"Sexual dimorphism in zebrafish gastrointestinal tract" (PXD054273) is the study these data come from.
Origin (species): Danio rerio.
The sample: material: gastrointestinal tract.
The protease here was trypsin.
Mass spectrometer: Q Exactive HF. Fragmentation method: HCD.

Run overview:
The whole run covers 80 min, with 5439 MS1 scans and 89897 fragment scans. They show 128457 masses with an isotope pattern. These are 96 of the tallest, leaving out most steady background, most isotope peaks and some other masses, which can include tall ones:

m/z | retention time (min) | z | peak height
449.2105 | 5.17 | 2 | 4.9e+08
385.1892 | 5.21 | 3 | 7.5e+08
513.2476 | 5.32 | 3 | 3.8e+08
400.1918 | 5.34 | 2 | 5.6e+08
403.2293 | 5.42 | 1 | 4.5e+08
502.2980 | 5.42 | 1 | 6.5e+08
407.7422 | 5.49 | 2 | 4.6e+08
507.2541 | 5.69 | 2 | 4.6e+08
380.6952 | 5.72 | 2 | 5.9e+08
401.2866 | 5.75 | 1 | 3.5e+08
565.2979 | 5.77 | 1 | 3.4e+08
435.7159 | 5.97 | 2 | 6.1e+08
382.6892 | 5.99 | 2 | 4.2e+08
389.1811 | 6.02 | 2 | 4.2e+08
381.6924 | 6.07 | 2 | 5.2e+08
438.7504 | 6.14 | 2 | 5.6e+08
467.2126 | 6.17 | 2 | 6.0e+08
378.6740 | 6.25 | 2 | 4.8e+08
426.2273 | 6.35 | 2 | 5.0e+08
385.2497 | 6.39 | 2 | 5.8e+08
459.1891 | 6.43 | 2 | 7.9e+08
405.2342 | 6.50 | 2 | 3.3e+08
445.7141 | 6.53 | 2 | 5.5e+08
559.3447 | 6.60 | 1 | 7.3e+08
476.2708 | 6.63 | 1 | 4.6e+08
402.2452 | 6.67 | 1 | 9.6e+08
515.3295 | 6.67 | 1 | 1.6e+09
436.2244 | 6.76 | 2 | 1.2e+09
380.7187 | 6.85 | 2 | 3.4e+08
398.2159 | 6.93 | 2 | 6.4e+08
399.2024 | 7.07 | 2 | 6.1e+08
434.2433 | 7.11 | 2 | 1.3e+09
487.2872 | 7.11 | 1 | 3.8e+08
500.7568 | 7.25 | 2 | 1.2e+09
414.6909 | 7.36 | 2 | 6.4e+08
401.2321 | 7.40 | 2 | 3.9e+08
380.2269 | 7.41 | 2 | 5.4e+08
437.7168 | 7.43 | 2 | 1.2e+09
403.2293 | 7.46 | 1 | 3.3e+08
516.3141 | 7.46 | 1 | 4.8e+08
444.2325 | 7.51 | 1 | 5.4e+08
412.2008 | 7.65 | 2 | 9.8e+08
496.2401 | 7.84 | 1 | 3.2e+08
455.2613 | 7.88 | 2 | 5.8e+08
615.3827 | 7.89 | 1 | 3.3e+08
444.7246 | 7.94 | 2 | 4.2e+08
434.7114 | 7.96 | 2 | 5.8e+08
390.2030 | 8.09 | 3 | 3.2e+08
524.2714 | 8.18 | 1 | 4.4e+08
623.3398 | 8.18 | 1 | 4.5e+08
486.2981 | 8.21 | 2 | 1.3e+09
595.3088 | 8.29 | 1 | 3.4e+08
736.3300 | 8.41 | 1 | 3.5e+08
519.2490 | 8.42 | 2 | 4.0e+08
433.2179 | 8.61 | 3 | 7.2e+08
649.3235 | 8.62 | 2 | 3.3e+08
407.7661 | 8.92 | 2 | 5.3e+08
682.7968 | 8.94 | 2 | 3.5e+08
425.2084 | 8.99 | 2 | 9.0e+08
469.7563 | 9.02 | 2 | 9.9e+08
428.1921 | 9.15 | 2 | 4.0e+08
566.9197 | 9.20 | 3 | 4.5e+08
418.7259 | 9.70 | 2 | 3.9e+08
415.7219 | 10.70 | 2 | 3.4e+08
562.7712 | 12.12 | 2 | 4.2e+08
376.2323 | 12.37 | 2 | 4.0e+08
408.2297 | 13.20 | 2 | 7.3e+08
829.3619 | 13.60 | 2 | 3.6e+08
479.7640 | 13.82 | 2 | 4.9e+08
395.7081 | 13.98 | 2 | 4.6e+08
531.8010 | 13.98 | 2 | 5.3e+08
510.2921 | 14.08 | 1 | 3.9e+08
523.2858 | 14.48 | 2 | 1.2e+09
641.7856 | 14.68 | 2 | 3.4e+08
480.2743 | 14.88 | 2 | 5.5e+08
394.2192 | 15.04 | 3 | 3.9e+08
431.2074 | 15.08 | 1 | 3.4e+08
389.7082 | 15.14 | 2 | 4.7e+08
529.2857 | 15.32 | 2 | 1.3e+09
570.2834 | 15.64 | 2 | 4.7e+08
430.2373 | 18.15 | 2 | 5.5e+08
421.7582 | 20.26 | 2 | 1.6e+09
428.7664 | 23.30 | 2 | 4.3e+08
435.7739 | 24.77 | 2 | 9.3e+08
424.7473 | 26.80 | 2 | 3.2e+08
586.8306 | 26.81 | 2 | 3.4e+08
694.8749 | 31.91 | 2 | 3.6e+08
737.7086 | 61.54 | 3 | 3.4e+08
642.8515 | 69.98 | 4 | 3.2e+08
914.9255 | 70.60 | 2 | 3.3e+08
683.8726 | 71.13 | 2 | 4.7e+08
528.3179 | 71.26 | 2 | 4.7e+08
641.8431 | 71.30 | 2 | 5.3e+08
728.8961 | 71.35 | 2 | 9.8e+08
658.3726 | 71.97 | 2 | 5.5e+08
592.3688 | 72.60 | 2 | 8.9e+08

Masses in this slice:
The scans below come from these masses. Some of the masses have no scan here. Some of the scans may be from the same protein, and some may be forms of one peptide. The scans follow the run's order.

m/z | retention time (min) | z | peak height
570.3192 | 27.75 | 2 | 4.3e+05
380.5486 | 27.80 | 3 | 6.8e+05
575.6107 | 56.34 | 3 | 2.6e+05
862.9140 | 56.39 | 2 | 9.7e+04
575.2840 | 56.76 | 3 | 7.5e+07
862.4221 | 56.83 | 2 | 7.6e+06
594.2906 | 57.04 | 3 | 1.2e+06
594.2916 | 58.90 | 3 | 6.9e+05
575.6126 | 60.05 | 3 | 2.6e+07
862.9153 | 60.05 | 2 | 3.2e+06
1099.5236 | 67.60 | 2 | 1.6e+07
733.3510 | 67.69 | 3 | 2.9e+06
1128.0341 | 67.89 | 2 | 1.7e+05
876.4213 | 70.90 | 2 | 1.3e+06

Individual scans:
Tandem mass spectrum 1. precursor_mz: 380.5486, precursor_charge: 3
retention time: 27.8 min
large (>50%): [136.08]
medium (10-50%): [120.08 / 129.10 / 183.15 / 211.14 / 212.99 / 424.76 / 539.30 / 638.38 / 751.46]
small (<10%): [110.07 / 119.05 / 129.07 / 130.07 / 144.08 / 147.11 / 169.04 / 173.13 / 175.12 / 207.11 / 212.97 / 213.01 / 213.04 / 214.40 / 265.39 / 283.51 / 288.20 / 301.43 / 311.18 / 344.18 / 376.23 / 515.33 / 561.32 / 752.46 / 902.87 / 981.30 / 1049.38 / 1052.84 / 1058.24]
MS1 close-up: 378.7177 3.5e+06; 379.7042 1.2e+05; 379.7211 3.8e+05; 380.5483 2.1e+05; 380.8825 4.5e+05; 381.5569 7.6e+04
Peptide candidates: {"GAYPLVNHLR": "99%"}
Ion assignments: 175.12 (y1), 288.20 (y2), 539.30 (y4), 638.38 (y5), 751.46 (y6), 376.23 (y6 2+), 424.76 (y7 2+), 283.51 (y7 3+), 129.07 (b2), 311.18 (y5-NH3 2+), 183.15 (internal PL-CO), 211.14 (internal PL), 110.07 (imm(H)), 136.08 (imm(Y))

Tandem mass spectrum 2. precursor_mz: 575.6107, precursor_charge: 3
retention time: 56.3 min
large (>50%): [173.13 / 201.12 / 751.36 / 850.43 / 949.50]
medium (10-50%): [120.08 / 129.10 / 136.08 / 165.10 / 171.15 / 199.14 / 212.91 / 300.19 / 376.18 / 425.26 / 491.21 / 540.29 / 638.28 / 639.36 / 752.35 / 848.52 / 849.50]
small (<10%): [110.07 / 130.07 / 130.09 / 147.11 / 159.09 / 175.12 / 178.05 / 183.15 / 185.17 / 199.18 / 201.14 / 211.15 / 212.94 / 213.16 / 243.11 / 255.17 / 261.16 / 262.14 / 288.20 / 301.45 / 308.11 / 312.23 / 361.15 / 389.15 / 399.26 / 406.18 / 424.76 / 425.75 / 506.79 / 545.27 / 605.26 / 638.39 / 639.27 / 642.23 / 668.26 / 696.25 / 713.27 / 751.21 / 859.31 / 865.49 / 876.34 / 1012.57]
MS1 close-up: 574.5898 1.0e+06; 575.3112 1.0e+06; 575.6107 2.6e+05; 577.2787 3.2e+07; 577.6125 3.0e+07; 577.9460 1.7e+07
Peptide candidates: {"FC(+57.02)YNGAYPLVN(+0.98)HLR": "99%"}
Ion assignments: 175.12 (y1), 288.20 (y2), 425.26 (y3), 540.29 (y4), 639.36 (y5), 849.50 (y7), 1012.57 (y8), 506.79 (y8 2+), 308.11 (b2), 642.23 (b5), 713.27 (b6), 876.34 (b7), 696.25 (b6-NH3), 859.31 (b7-NH3), 243.11 (internal NGA), 406.18 (internal YNGA), 110.07 (imm(H)), 120.08 (imm(F)), 136.08 (imm(Y))

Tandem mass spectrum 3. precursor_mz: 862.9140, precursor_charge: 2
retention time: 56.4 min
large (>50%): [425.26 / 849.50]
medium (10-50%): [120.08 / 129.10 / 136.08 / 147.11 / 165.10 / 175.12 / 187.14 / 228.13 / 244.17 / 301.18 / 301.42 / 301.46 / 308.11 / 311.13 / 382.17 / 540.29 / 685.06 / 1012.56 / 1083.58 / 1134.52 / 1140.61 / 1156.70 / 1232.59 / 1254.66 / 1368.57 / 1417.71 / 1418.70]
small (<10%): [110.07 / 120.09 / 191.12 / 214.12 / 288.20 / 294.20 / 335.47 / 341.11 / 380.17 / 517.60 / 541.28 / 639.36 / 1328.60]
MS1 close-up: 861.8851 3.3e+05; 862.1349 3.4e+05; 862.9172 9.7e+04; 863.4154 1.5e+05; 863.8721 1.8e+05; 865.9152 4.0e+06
The same neutral mass as scan 2, in a different charge state and at about the same time. Recurring here: that scan's b2, y1, y2, y3, y4, y5, y7 and y8.
Peptide candidates: {"FC(+57.02)YNGAYPLVN(+0.98)HLR": "99%"}
Ion assignments: 175.12 (y1), 288.20 (y2), 425.26 (y3), 540.29 (y4), 639.36 (y5), 849.50 (y7), 1012.56 (y8), 1083.58 (y9), 1140.61 (y10), 1254.66 (y11), 1417.71 (y12), 308.11 (b2), 110.07 (imm(H)), 120.08 (imm(F)), 136.08 (imm(Y))

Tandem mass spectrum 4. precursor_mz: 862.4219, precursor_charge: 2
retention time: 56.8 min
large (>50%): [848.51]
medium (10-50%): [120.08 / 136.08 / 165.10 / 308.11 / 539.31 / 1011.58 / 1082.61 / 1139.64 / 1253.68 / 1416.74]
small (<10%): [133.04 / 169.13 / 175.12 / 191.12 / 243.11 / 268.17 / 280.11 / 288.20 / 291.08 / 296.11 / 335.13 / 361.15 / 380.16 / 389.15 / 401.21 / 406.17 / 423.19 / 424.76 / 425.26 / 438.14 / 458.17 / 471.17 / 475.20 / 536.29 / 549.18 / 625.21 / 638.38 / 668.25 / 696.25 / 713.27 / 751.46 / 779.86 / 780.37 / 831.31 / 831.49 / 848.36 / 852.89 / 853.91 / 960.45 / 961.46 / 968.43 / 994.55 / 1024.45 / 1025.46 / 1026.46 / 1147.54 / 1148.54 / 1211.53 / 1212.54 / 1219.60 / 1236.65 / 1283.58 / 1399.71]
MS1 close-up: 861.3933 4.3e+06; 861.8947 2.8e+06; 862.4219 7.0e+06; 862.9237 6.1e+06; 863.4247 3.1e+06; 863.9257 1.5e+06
Compared with scan 2, the neutral mass is about 0.98 Da lighter. Shared peaks include that scan's b2, b6, y1, y2 and y3. Moved by the same mass: that scan's y4 to 539.31, y5 to 638.38, y7 to 848.51, y8 to 1011.58.
Peptide candidates: {"FC(+57.02)YNGAYPLVNHLR": "99%"}
Ion assignments: 175.12 (y1), 288.20 (y2), 425.26 (y3), 539.31 (y4), 638.38 (y5), 751.46 (y6), 848.51 (y7), 424.76 (y7 2+), 1011.58 (y8), 1082.61 (y9), 1139.64 (y10), 1253.68 (y11), 1416.74 (y12), 308.11 (b2), 471.17 (b3), 713.27 (b6), 831.49 (y7-NH3), 994.55 (y8-NH3), 1236.65 (y11-NH3), 1399.71 (y12-NH3), 780.37 (y13-NH3 2+), 625.21 (b5-NH3), 696.25 (b6-NH3), 280.11 (a2), 853.91 (prec-NH3 2+), 243.11 (internal NGA), 335.13 (internal YNG), 406.17 (internal YNGA), 438.14 (internal C(+57.02)YN), 120.08 (imm(F)), 133.04 (imm(C(cam))), 136.08 (imm(Y))

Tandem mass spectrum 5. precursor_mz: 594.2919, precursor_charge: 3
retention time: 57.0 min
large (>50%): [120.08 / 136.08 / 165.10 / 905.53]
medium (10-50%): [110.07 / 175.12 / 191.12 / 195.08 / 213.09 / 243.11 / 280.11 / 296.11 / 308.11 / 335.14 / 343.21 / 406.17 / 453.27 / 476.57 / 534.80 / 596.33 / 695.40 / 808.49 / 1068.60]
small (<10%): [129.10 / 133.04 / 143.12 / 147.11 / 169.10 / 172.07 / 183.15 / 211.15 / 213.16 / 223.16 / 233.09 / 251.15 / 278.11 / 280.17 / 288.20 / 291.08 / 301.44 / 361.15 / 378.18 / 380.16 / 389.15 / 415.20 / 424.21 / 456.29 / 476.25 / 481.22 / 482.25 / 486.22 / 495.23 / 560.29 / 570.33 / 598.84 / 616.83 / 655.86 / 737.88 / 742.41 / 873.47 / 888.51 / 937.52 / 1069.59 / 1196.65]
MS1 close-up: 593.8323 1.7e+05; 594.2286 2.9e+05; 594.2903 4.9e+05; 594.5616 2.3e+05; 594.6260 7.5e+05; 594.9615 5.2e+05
Against scan 4, the neutral mass is about 57.02 Da heavier. Shared peaks include scan 4's b2, y1 and y2. Moved by the same mass, divided by the ion's charge: that scan's y4 to 596.33, y5 to 695.40, y6 to 808.49, y7 to 905.53, y7 2+ to 453.27.
Peptide candidates: {"FC(+57.02)YNGAYPLVNH(+57.02)LR": "75%"}
Ion assignments: 175.12 (y1), 288.20 (y2), 596.33 (y4), 695.40 (y5), 808.49 (y6), 905.53 (y7), 453.27 (y7 2+), 1068.60 (y8), 534.80 (y8 2+), 1196.65 (y10), 598.84 (y10 2+), 655.86 (y11 2+), 308.11 (b2), 888.51 (y7-NH3), 280.11 (a2), 172.07 (internal NG), 183.15 (internal PL-CO), 211.15 (internal PL), 213.16 (internal LV), 243.11 (internal NGA), 278.11 (internal YN), 335.14 (internal YNG), 406.17 (internal YNGA), 110.07 (imm(H)), 120.08 (imm(F)), 133.04 (imm(C(cam))), 136.08 (imm(Y))

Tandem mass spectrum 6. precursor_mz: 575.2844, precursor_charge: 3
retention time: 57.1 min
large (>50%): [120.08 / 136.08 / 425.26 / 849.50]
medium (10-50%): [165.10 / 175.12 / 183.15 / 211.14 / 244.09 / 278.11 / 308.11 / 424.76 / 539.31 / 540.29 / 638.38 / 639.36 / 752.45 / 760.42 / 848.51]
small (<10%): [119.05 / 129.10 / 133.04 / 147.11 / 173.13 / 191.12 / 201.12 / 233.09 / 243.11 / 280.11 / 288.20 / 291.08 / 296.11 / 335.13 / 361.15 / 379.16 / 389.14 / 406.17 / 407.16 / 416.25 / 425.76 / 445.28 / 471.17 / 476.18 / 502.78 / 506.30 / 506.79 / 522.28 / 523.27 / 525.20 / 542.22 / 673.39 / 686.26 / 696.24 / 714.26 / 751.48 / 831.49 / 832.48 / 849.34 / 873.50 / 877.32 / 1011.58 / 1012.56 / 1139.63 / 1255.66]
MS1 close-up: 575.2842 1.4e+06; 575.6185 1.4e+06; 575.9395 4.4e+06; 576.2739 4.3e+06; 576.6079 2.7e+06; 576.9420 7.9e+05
The same neutral mass as scan 4, at another charge and at about the same time. Shared peaks include that scan's y2, y3, y4, y5, y7, y7 2+, y8 and y10.
Peptide candidates: {"FC(+57.02)YNGAYPLVNHLR": "99%"}
Ion assignments: 175.12 (y1), 288.20 (y2), 425.26 (y3), 539.31 (y4), 638.38 (y5), 848.51 (y7), 424.76 (y7 2+), 1011.58 (y8), 506.30 (y8 2+), 1139.63 (y10), 308.11 (b2), 471.17 (b3), 522.28 (y4-NH3), 831.49 (y7-NH3), 416.25 (y7-NH3 2+), 696.24 (b6-NH3), 280.11 (a2), 183.15 (internal PL-CO), 211.14 (internal PL), 243.11 (internal NGA), 278.11 (internal YN), 335.13 (internal YNG), 406.17 (internal YNGA), 120.08 (imm(F)), 133.04 (imm(C(cam))), 136.08 (imm(Y))

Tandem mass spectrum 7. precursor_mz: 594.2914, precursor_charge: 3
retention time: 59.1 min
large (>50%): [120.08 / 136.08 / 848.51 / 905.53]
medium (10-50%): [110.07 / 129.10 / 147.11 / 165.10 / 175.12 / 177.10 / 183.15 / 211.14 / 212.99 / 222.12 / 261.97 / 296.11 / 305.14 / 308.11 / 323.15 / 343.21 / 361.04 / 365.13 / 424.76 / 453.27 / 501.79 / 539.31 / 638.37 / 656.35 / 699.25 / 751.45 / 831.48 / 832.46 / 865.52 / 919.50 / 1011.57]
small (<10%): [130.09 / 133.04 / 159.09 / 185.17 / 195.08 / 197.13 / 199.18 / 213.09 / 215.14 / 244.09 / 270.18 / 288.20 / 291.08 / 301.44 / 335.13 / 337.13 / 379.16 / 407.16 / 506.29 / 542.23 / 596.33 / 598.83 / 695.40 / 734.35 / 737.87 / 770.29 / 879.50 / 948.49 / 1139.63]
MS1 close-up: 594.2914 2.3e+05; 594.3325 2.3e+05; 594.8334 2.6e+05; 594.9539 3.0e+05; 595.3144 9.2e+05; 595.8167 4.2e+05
Relative to scan 6, this peptide measures about 57.02 Da heavier. The peaks in common include that scan's y2, y4, y5, y7, y7 2+, y8, y8 2+ and y10. Shifted by that mass: that scan's b2 to 365.13.
Peptide candidates: {"(+57.02)-FC(+57.02)YNGAYPLVNHLR": "55%"}
Ion assignments: 175.12 (y1), 288.20 (y2), 539.31 (y4), 638.37 (y5), 751.45 (y6), 848.51 (y7), 424.76 (y7 2+), 1011.57 (y8), 506.29 (y8 2+), 1139.63 (y10), 365.13 (b2), 699.25 (b5), 770.29 (b6), 831.48 (y7-NH3), 177.10 (a1), 337.13 (a2), 183.15 (internal PL-CO), 211.14 (internal PL), 335.13 (internal YNG), 110.07 (imm(H)), 120.08 (imm(F)), 133.04 (imm(C(cam))), 136.08 (imm(Y))

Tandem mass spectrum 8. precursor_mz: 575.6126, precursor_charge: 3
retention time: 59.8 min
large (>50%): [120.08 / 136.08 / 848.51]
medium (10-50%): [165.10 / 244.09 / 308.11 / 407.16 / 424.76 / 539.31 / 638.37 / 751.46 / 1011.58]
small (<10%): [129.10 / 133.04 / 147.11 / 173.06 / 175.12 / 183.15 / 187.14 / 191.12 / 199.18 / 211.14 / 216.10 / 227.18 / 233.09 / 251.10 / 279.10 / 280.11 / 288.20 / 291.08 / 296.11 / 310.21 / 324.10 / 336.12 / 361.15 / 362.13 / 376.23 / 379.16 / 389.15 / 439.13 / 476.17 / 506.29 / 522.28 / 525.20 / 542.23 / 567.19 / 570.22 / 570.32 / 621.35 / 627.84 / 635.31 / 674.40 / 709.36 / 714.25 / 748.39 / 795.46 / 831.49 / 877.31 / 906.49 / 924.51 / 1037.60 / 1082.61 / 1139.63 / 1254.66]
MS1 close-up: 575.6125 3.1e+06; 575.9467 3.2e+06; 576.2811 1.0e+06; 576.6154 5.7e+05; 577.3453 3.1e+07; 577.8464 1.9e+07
Same neutral mass as scan 3, at another charge, but 3 min later. A modification may sit on another residue here, which would move the fragments between the two sites. The peaks in common include that scan's b2, y1, y2 and y11.
Peptide candidates: {"FC(+57.02)YN(+0.98)GAYPLVNHLR": "99%"}
Ion assignments: 175.12 (y1), 288.20 (y2), 539.31 (y4), 638.37 (y5), 751.46 (y6), 376.23 (y6 2+), 848.51 (y7), 424.76 (y7 2+), 1011.58 (y8), 506.29 (y8 2+), 1082.61 (y9), 1139.63 (y10), 570.32 (y10 2+), 1254.66 (y11), 627.84 (y11 2+), 709.36 (y12 2+), 308.11 (b2), 714.25 (b6), 877.31 (b7), 522.28 (y4-NH3), 621.35 (y5-NH3), 831.49 (y7-NH3), 280.11 (a2), 173.06 (internal N(+0.98)G), 183.15 (internal PL-CO), 211.14 (internal PL), 244.09 (internal N(+0.98)GA), 251.10 (internal YN(+0.98)-CO), 279.10 (internal YN(+0.98)), 296.11 (internal C(+57.02)Y-CO), 310.21 (internal PLV), 324.10 (internal C(+57.02)Y), 336.12 (internal YN(+0.98)G), 407.16 (internal YN(+0.98)GA), 439.13 (internal C(+57.02)YN(+0.98)), 674.40 (internal PLVNHL), 120.08 (imm(F)), 133.04 (imm(C(cam))), 136.08 (imm(Y))

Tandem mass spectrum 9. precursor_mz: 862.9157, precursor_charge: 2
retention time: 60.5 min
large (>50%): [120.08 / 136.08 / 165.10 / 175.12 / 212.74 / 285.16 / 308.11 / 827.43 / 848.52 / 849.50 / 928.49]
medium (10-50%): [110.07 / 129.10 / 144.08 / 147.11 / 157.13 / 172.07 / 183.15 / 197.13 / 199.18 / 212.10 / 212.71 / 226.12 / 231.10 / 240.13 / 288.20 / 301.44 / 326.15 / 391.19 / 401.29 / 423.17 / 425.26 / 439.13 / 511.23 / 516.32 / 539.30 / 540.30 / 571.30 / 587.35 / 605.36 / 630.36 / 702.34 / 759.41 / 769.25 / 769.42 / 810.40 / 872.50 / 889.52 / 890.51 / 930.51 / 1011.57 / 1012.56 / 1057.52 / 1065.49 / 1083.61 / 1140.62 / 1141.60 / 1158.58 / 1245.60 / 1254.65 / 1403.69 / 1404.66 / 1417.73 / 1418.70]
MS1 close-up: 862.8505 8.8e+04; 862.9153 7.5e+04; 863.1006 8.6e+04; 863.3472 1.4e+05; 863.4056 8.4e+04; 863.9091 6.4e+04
Same neutral mass as scan 8, at another charge. A modification may sit on another residue here, which would move the fragments between the two sites. Shared peaks include scan 8's b2, y1, y2 and y11.
Peptide candidates: {"FC(+57.02)YNGAYPLVN(+0.98)HLR": "90%"}
Ion assignments: 175.12 (y1), 288.20 (y2), 425.26 (y3), 540.30 (y4), 849.50 (y7), 1012.56 (y8), 1140.62 (y10), 1254.65 (y11), 1417.73 (y12), 308.11 (b2), 110.07 (imm(H)), 120.08 (imm(F)), 136.08 (imm(Y))

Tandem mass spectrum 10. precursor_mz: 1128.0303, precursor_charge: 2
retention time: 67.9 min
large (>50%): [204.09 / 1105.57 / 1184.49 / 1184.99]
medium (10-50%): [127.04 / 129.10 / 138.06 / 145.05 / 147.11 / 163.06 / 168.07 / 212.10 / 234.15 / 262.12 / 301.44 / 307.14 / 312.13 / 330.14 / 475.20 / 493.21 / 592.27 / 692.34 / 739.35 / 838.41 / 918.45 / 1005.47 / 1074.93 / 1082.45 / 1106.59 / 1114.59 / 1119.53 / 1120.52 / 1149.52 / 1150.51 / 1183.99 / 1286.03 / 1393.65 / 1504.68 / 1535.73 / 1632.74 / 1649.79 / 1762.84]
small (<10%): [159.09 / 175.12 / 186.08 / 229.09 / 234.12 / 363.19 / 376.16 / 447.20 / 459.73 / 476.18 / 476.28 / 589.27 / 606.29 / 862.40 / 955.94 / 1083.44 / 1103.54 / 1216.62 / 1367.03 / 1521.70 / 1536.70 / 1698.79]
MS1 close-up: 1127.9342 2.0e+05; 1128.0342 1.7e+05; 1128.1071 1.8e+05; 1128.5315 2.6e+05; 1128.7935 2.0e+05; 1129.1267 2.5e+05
Peptide candidates: {"(+57.02)-GNTYLQQC(+57.02)QPGLVFVDAC(+57.02)K": "45%"}
Ion assignments: 147.11 (y1), 307.14 (y2), 592.27 (y5), 739.35 (y6), 838.41 (y7), 1105.57 (y10), 1393.65 (y12), 1521.70 (y13), 1649.79 (y14), 229.09 (b2), 330.14 (b3), 493.21 (b4), 606.29 (b5), 862.40 (b7), 1150.51 (b9), 1762.84 (b15), 129.10 (y1-H2O), 1216.62 (y11-NH3), 1504.68 (y13-NH3), 1632.74 (y14-NH3), 1005.47 (y17-NH3 2+), 312.13 (b3-H2O), 475.20 (b4-H2O), 476.18 (b4-NH3), 589.27 (b5-NH3), 1119.53 (prec-NH3 2+)

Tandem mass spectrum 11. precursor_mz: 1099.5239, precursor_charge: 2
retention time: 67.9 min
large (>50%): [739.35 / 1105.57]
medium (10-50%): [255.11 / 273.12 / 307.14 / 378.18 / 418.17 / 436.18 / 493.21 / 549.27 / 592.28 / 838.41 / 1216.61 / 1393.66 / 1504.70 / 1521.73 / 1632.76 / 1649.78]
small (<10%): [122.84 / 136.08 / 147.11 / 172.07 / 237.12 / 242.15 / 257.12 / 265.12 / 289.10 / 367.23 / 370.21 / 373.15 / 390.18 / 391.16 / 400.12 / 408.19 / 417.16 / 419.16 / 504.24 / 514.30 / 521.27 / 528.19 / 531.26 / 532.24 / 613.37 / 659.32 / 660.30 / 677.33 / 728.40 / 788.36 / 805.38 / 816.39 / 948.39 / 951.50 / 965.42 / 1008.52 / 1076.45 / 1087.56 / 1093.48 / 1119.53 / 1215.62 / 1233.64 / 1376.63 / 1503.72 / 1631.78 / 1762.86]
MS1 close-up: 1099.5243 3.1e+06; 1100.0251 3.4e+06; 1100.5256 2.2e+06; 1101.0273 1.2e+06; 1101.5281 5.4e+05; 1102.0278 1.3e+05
Peptide candidates: {"GNTYLQQC(+57.02)QPGLVFVDAC(+57.02)K": "99%"}
Ion assignments: 147.11 (y1), 307.14 (y2), 378.18 (y3), 493.21 (y4), 592.28 (y5), 739.35 (y6), 838.41 (y7), 951.50 (y8), 1008.52 (y9), 1105.57 (y10), 1233.64 (y11), 1393.66 (y12), 1521.73 (y13), 1649.78 (y14), 1762.86 (y15), 172.07 (b2), 273.12 (b3), 436.18 (b4), 549.27 (b5), 677.33 (b6), 805.38 (b7), 965.42 (b8), 1093.48 (b9), 1087.56 (y10-H2O), 1215.62 (y11-H2O), 1216.61 (y11-NH3), 1376.63 (y12-NH3), 1503.72 (y13-H2O), 1504.70 (y13-NH3), 1631.78 (y14-H2O), 1632.76 (y14-NH3), 816.39 (y14-H2O 2+), 255.11 (b3-H2O), 418.17 (b4-H2O), 419.16 (b4-NH3), 531.26 (b5-H2O), 532.24 (b5-NH3), 659.32 (b6-H2O), 660.30 (b6-NH3), 788.36 (b7-NH3), 948.39 (b8-NH3), 1076.45 (b9-NH3), 408.19 (a4), 521.27 (a5), 237.12 (internal TY-CO), 242.15 (internal LQ), 257.12 (internal QQ), 265.12 (internal TY), 289.10 (internal QC(+57.02)), 367.23 (internal PGLV), 370.21 (internal LQQ), 417.16 (internal QQC(+57.02)), 514.30 (internal PGLVF), 613.37 (internal PGLVFV), 136.08 (imm(Y))

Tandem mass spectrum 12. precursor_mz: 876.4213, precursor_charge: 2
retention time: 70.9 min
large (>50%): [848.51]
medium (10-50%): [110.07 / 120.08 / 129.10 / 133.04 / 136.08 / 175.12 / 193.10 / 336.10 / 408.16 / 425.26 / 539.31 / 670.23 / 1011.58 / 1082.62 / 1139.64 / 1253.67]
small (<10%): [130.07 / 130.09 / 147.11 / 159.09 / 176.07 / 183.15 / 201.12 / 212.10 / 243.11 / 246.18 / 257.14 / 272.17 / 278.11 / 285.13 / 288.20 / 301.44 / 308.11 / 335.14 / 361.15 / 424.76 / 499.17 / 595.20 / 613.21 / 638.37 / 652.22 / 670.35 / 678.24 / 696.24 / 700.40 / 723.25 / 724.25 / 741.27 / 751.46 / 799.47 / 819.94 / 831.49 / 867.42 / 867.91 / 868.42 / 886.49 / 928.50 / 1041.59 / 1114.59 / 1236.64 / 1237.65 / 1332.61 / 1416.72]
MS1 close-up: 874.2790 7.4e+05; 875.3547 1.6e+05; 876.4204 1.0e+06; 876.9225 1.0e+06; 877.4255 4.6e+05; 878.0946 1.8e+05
Relative to scan 6, this peptide measures about 28.00 Da heavier. Recurring here: scan 6's y2, y3, y4, y5, y7, y7 2+, y8 and y10. Shifted by that mass: scan 6's b2 to 336.10, b3 to 499.17.
Peptide candidates: {"(+27.99)-FC(+57.02)YNGAYPLVNHLR": "85%"}
Ion assignments: 175.12 (y1), 288.20 (y2), 425.26 (y3), 539.31 (y4), 638.37 (y5), 751.46 (y6), 848.51 (y7), 424.76 (y7 2+), 1011.58 (y8), 1082.62 (y9), 1139.64 (y10), 1253.67 (y11), 1416.72 (y12), 176.07 (b1), 336.10 (b2), 499.17 (b3), 613.21 (b4), 670.23 (b5), 741.27 (b6), 831.49 (y7-NH3), 1236.64 (y11-NH3), 595.20 (b4-H2O), 652.22 (b5-H2O), 723.25 (b6-H2O), 724.25 (b6-NH3), 308.11 (a2), 867.42 (prec-H2O 2+), 867.91 (prec-NH3 2+), 243.11 (internal NGA), 278.11 (internal YN), 335.14 (internal YNG), 110.07 (imm(H)), 120.08 (imm(F)), 133.04 (imm(C(cam))), 136.08 (imm(Y)), 1237.65 (y11-NH3 13C)

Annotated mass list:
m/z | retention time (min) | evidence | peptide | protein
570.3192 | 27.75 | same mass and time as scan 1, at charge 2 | GAYPLVNHLR | chia.1
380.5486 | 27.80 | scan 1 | GAYPLVNHLR | chia.1
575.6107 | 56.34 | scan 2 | FC(+57.02)YNGAYPLVN(+0.98)HLR | chia.1
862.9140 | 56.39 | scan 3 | FC(+57.02)YNGAYPLVN(+0.98)HLR | chia.1
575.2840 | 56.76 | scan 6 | FC(+57.02)YNGAYPLVNHLR | chia.1
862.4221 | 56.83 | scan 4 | FC(+57.02)YNGAYPLVNHLR | chia.1
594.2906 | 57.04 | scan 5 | FC(+57.02)YNGAYPLVNH(+57.02)LR (uncertain) | chia.1, if the peptide is right
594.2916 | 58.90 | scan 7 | (+57.02)-FC(+57.02)YNGAYPLVNHLR (uncertain) | chia.1, if the peptide is right
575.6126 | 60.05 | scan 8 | FC(+57.02)YN(+0.98)GAYPLVNHLR | chia.1
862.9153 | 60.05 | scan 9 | FC(+57.02)YNGAYPLVN(+0.98)HLR | chia.1
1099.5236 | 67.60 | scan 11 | GNTYLQQC(+57.02)QPGLVFVDAC(+57.02)K | chia.1
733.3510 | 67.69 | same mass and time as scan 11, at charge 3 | GNTYLQQC(+57.02)QPGLVFVDAC(+57.02)K | chia.1
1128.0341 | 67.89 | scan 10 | (+57.02)-GNTYLQQC(+57.02)QPGLVFVDAC(+57.02)K (only a guess) | chia.1, if the peptide is right
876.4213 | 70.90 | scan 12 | (+27.99)-FC(+57.02)YNGAYPLVNHLR | chia.1

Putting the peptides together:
- Scans 1, 2, 3, 4, 6, 8, 9, 11 and 12: 3 peptides of chitinase (chia.1, Q7ZVF1). These scans cover residues 370-383 and 432-450 of its 455 residues. Scans 5, 7 and 10 may belong here too.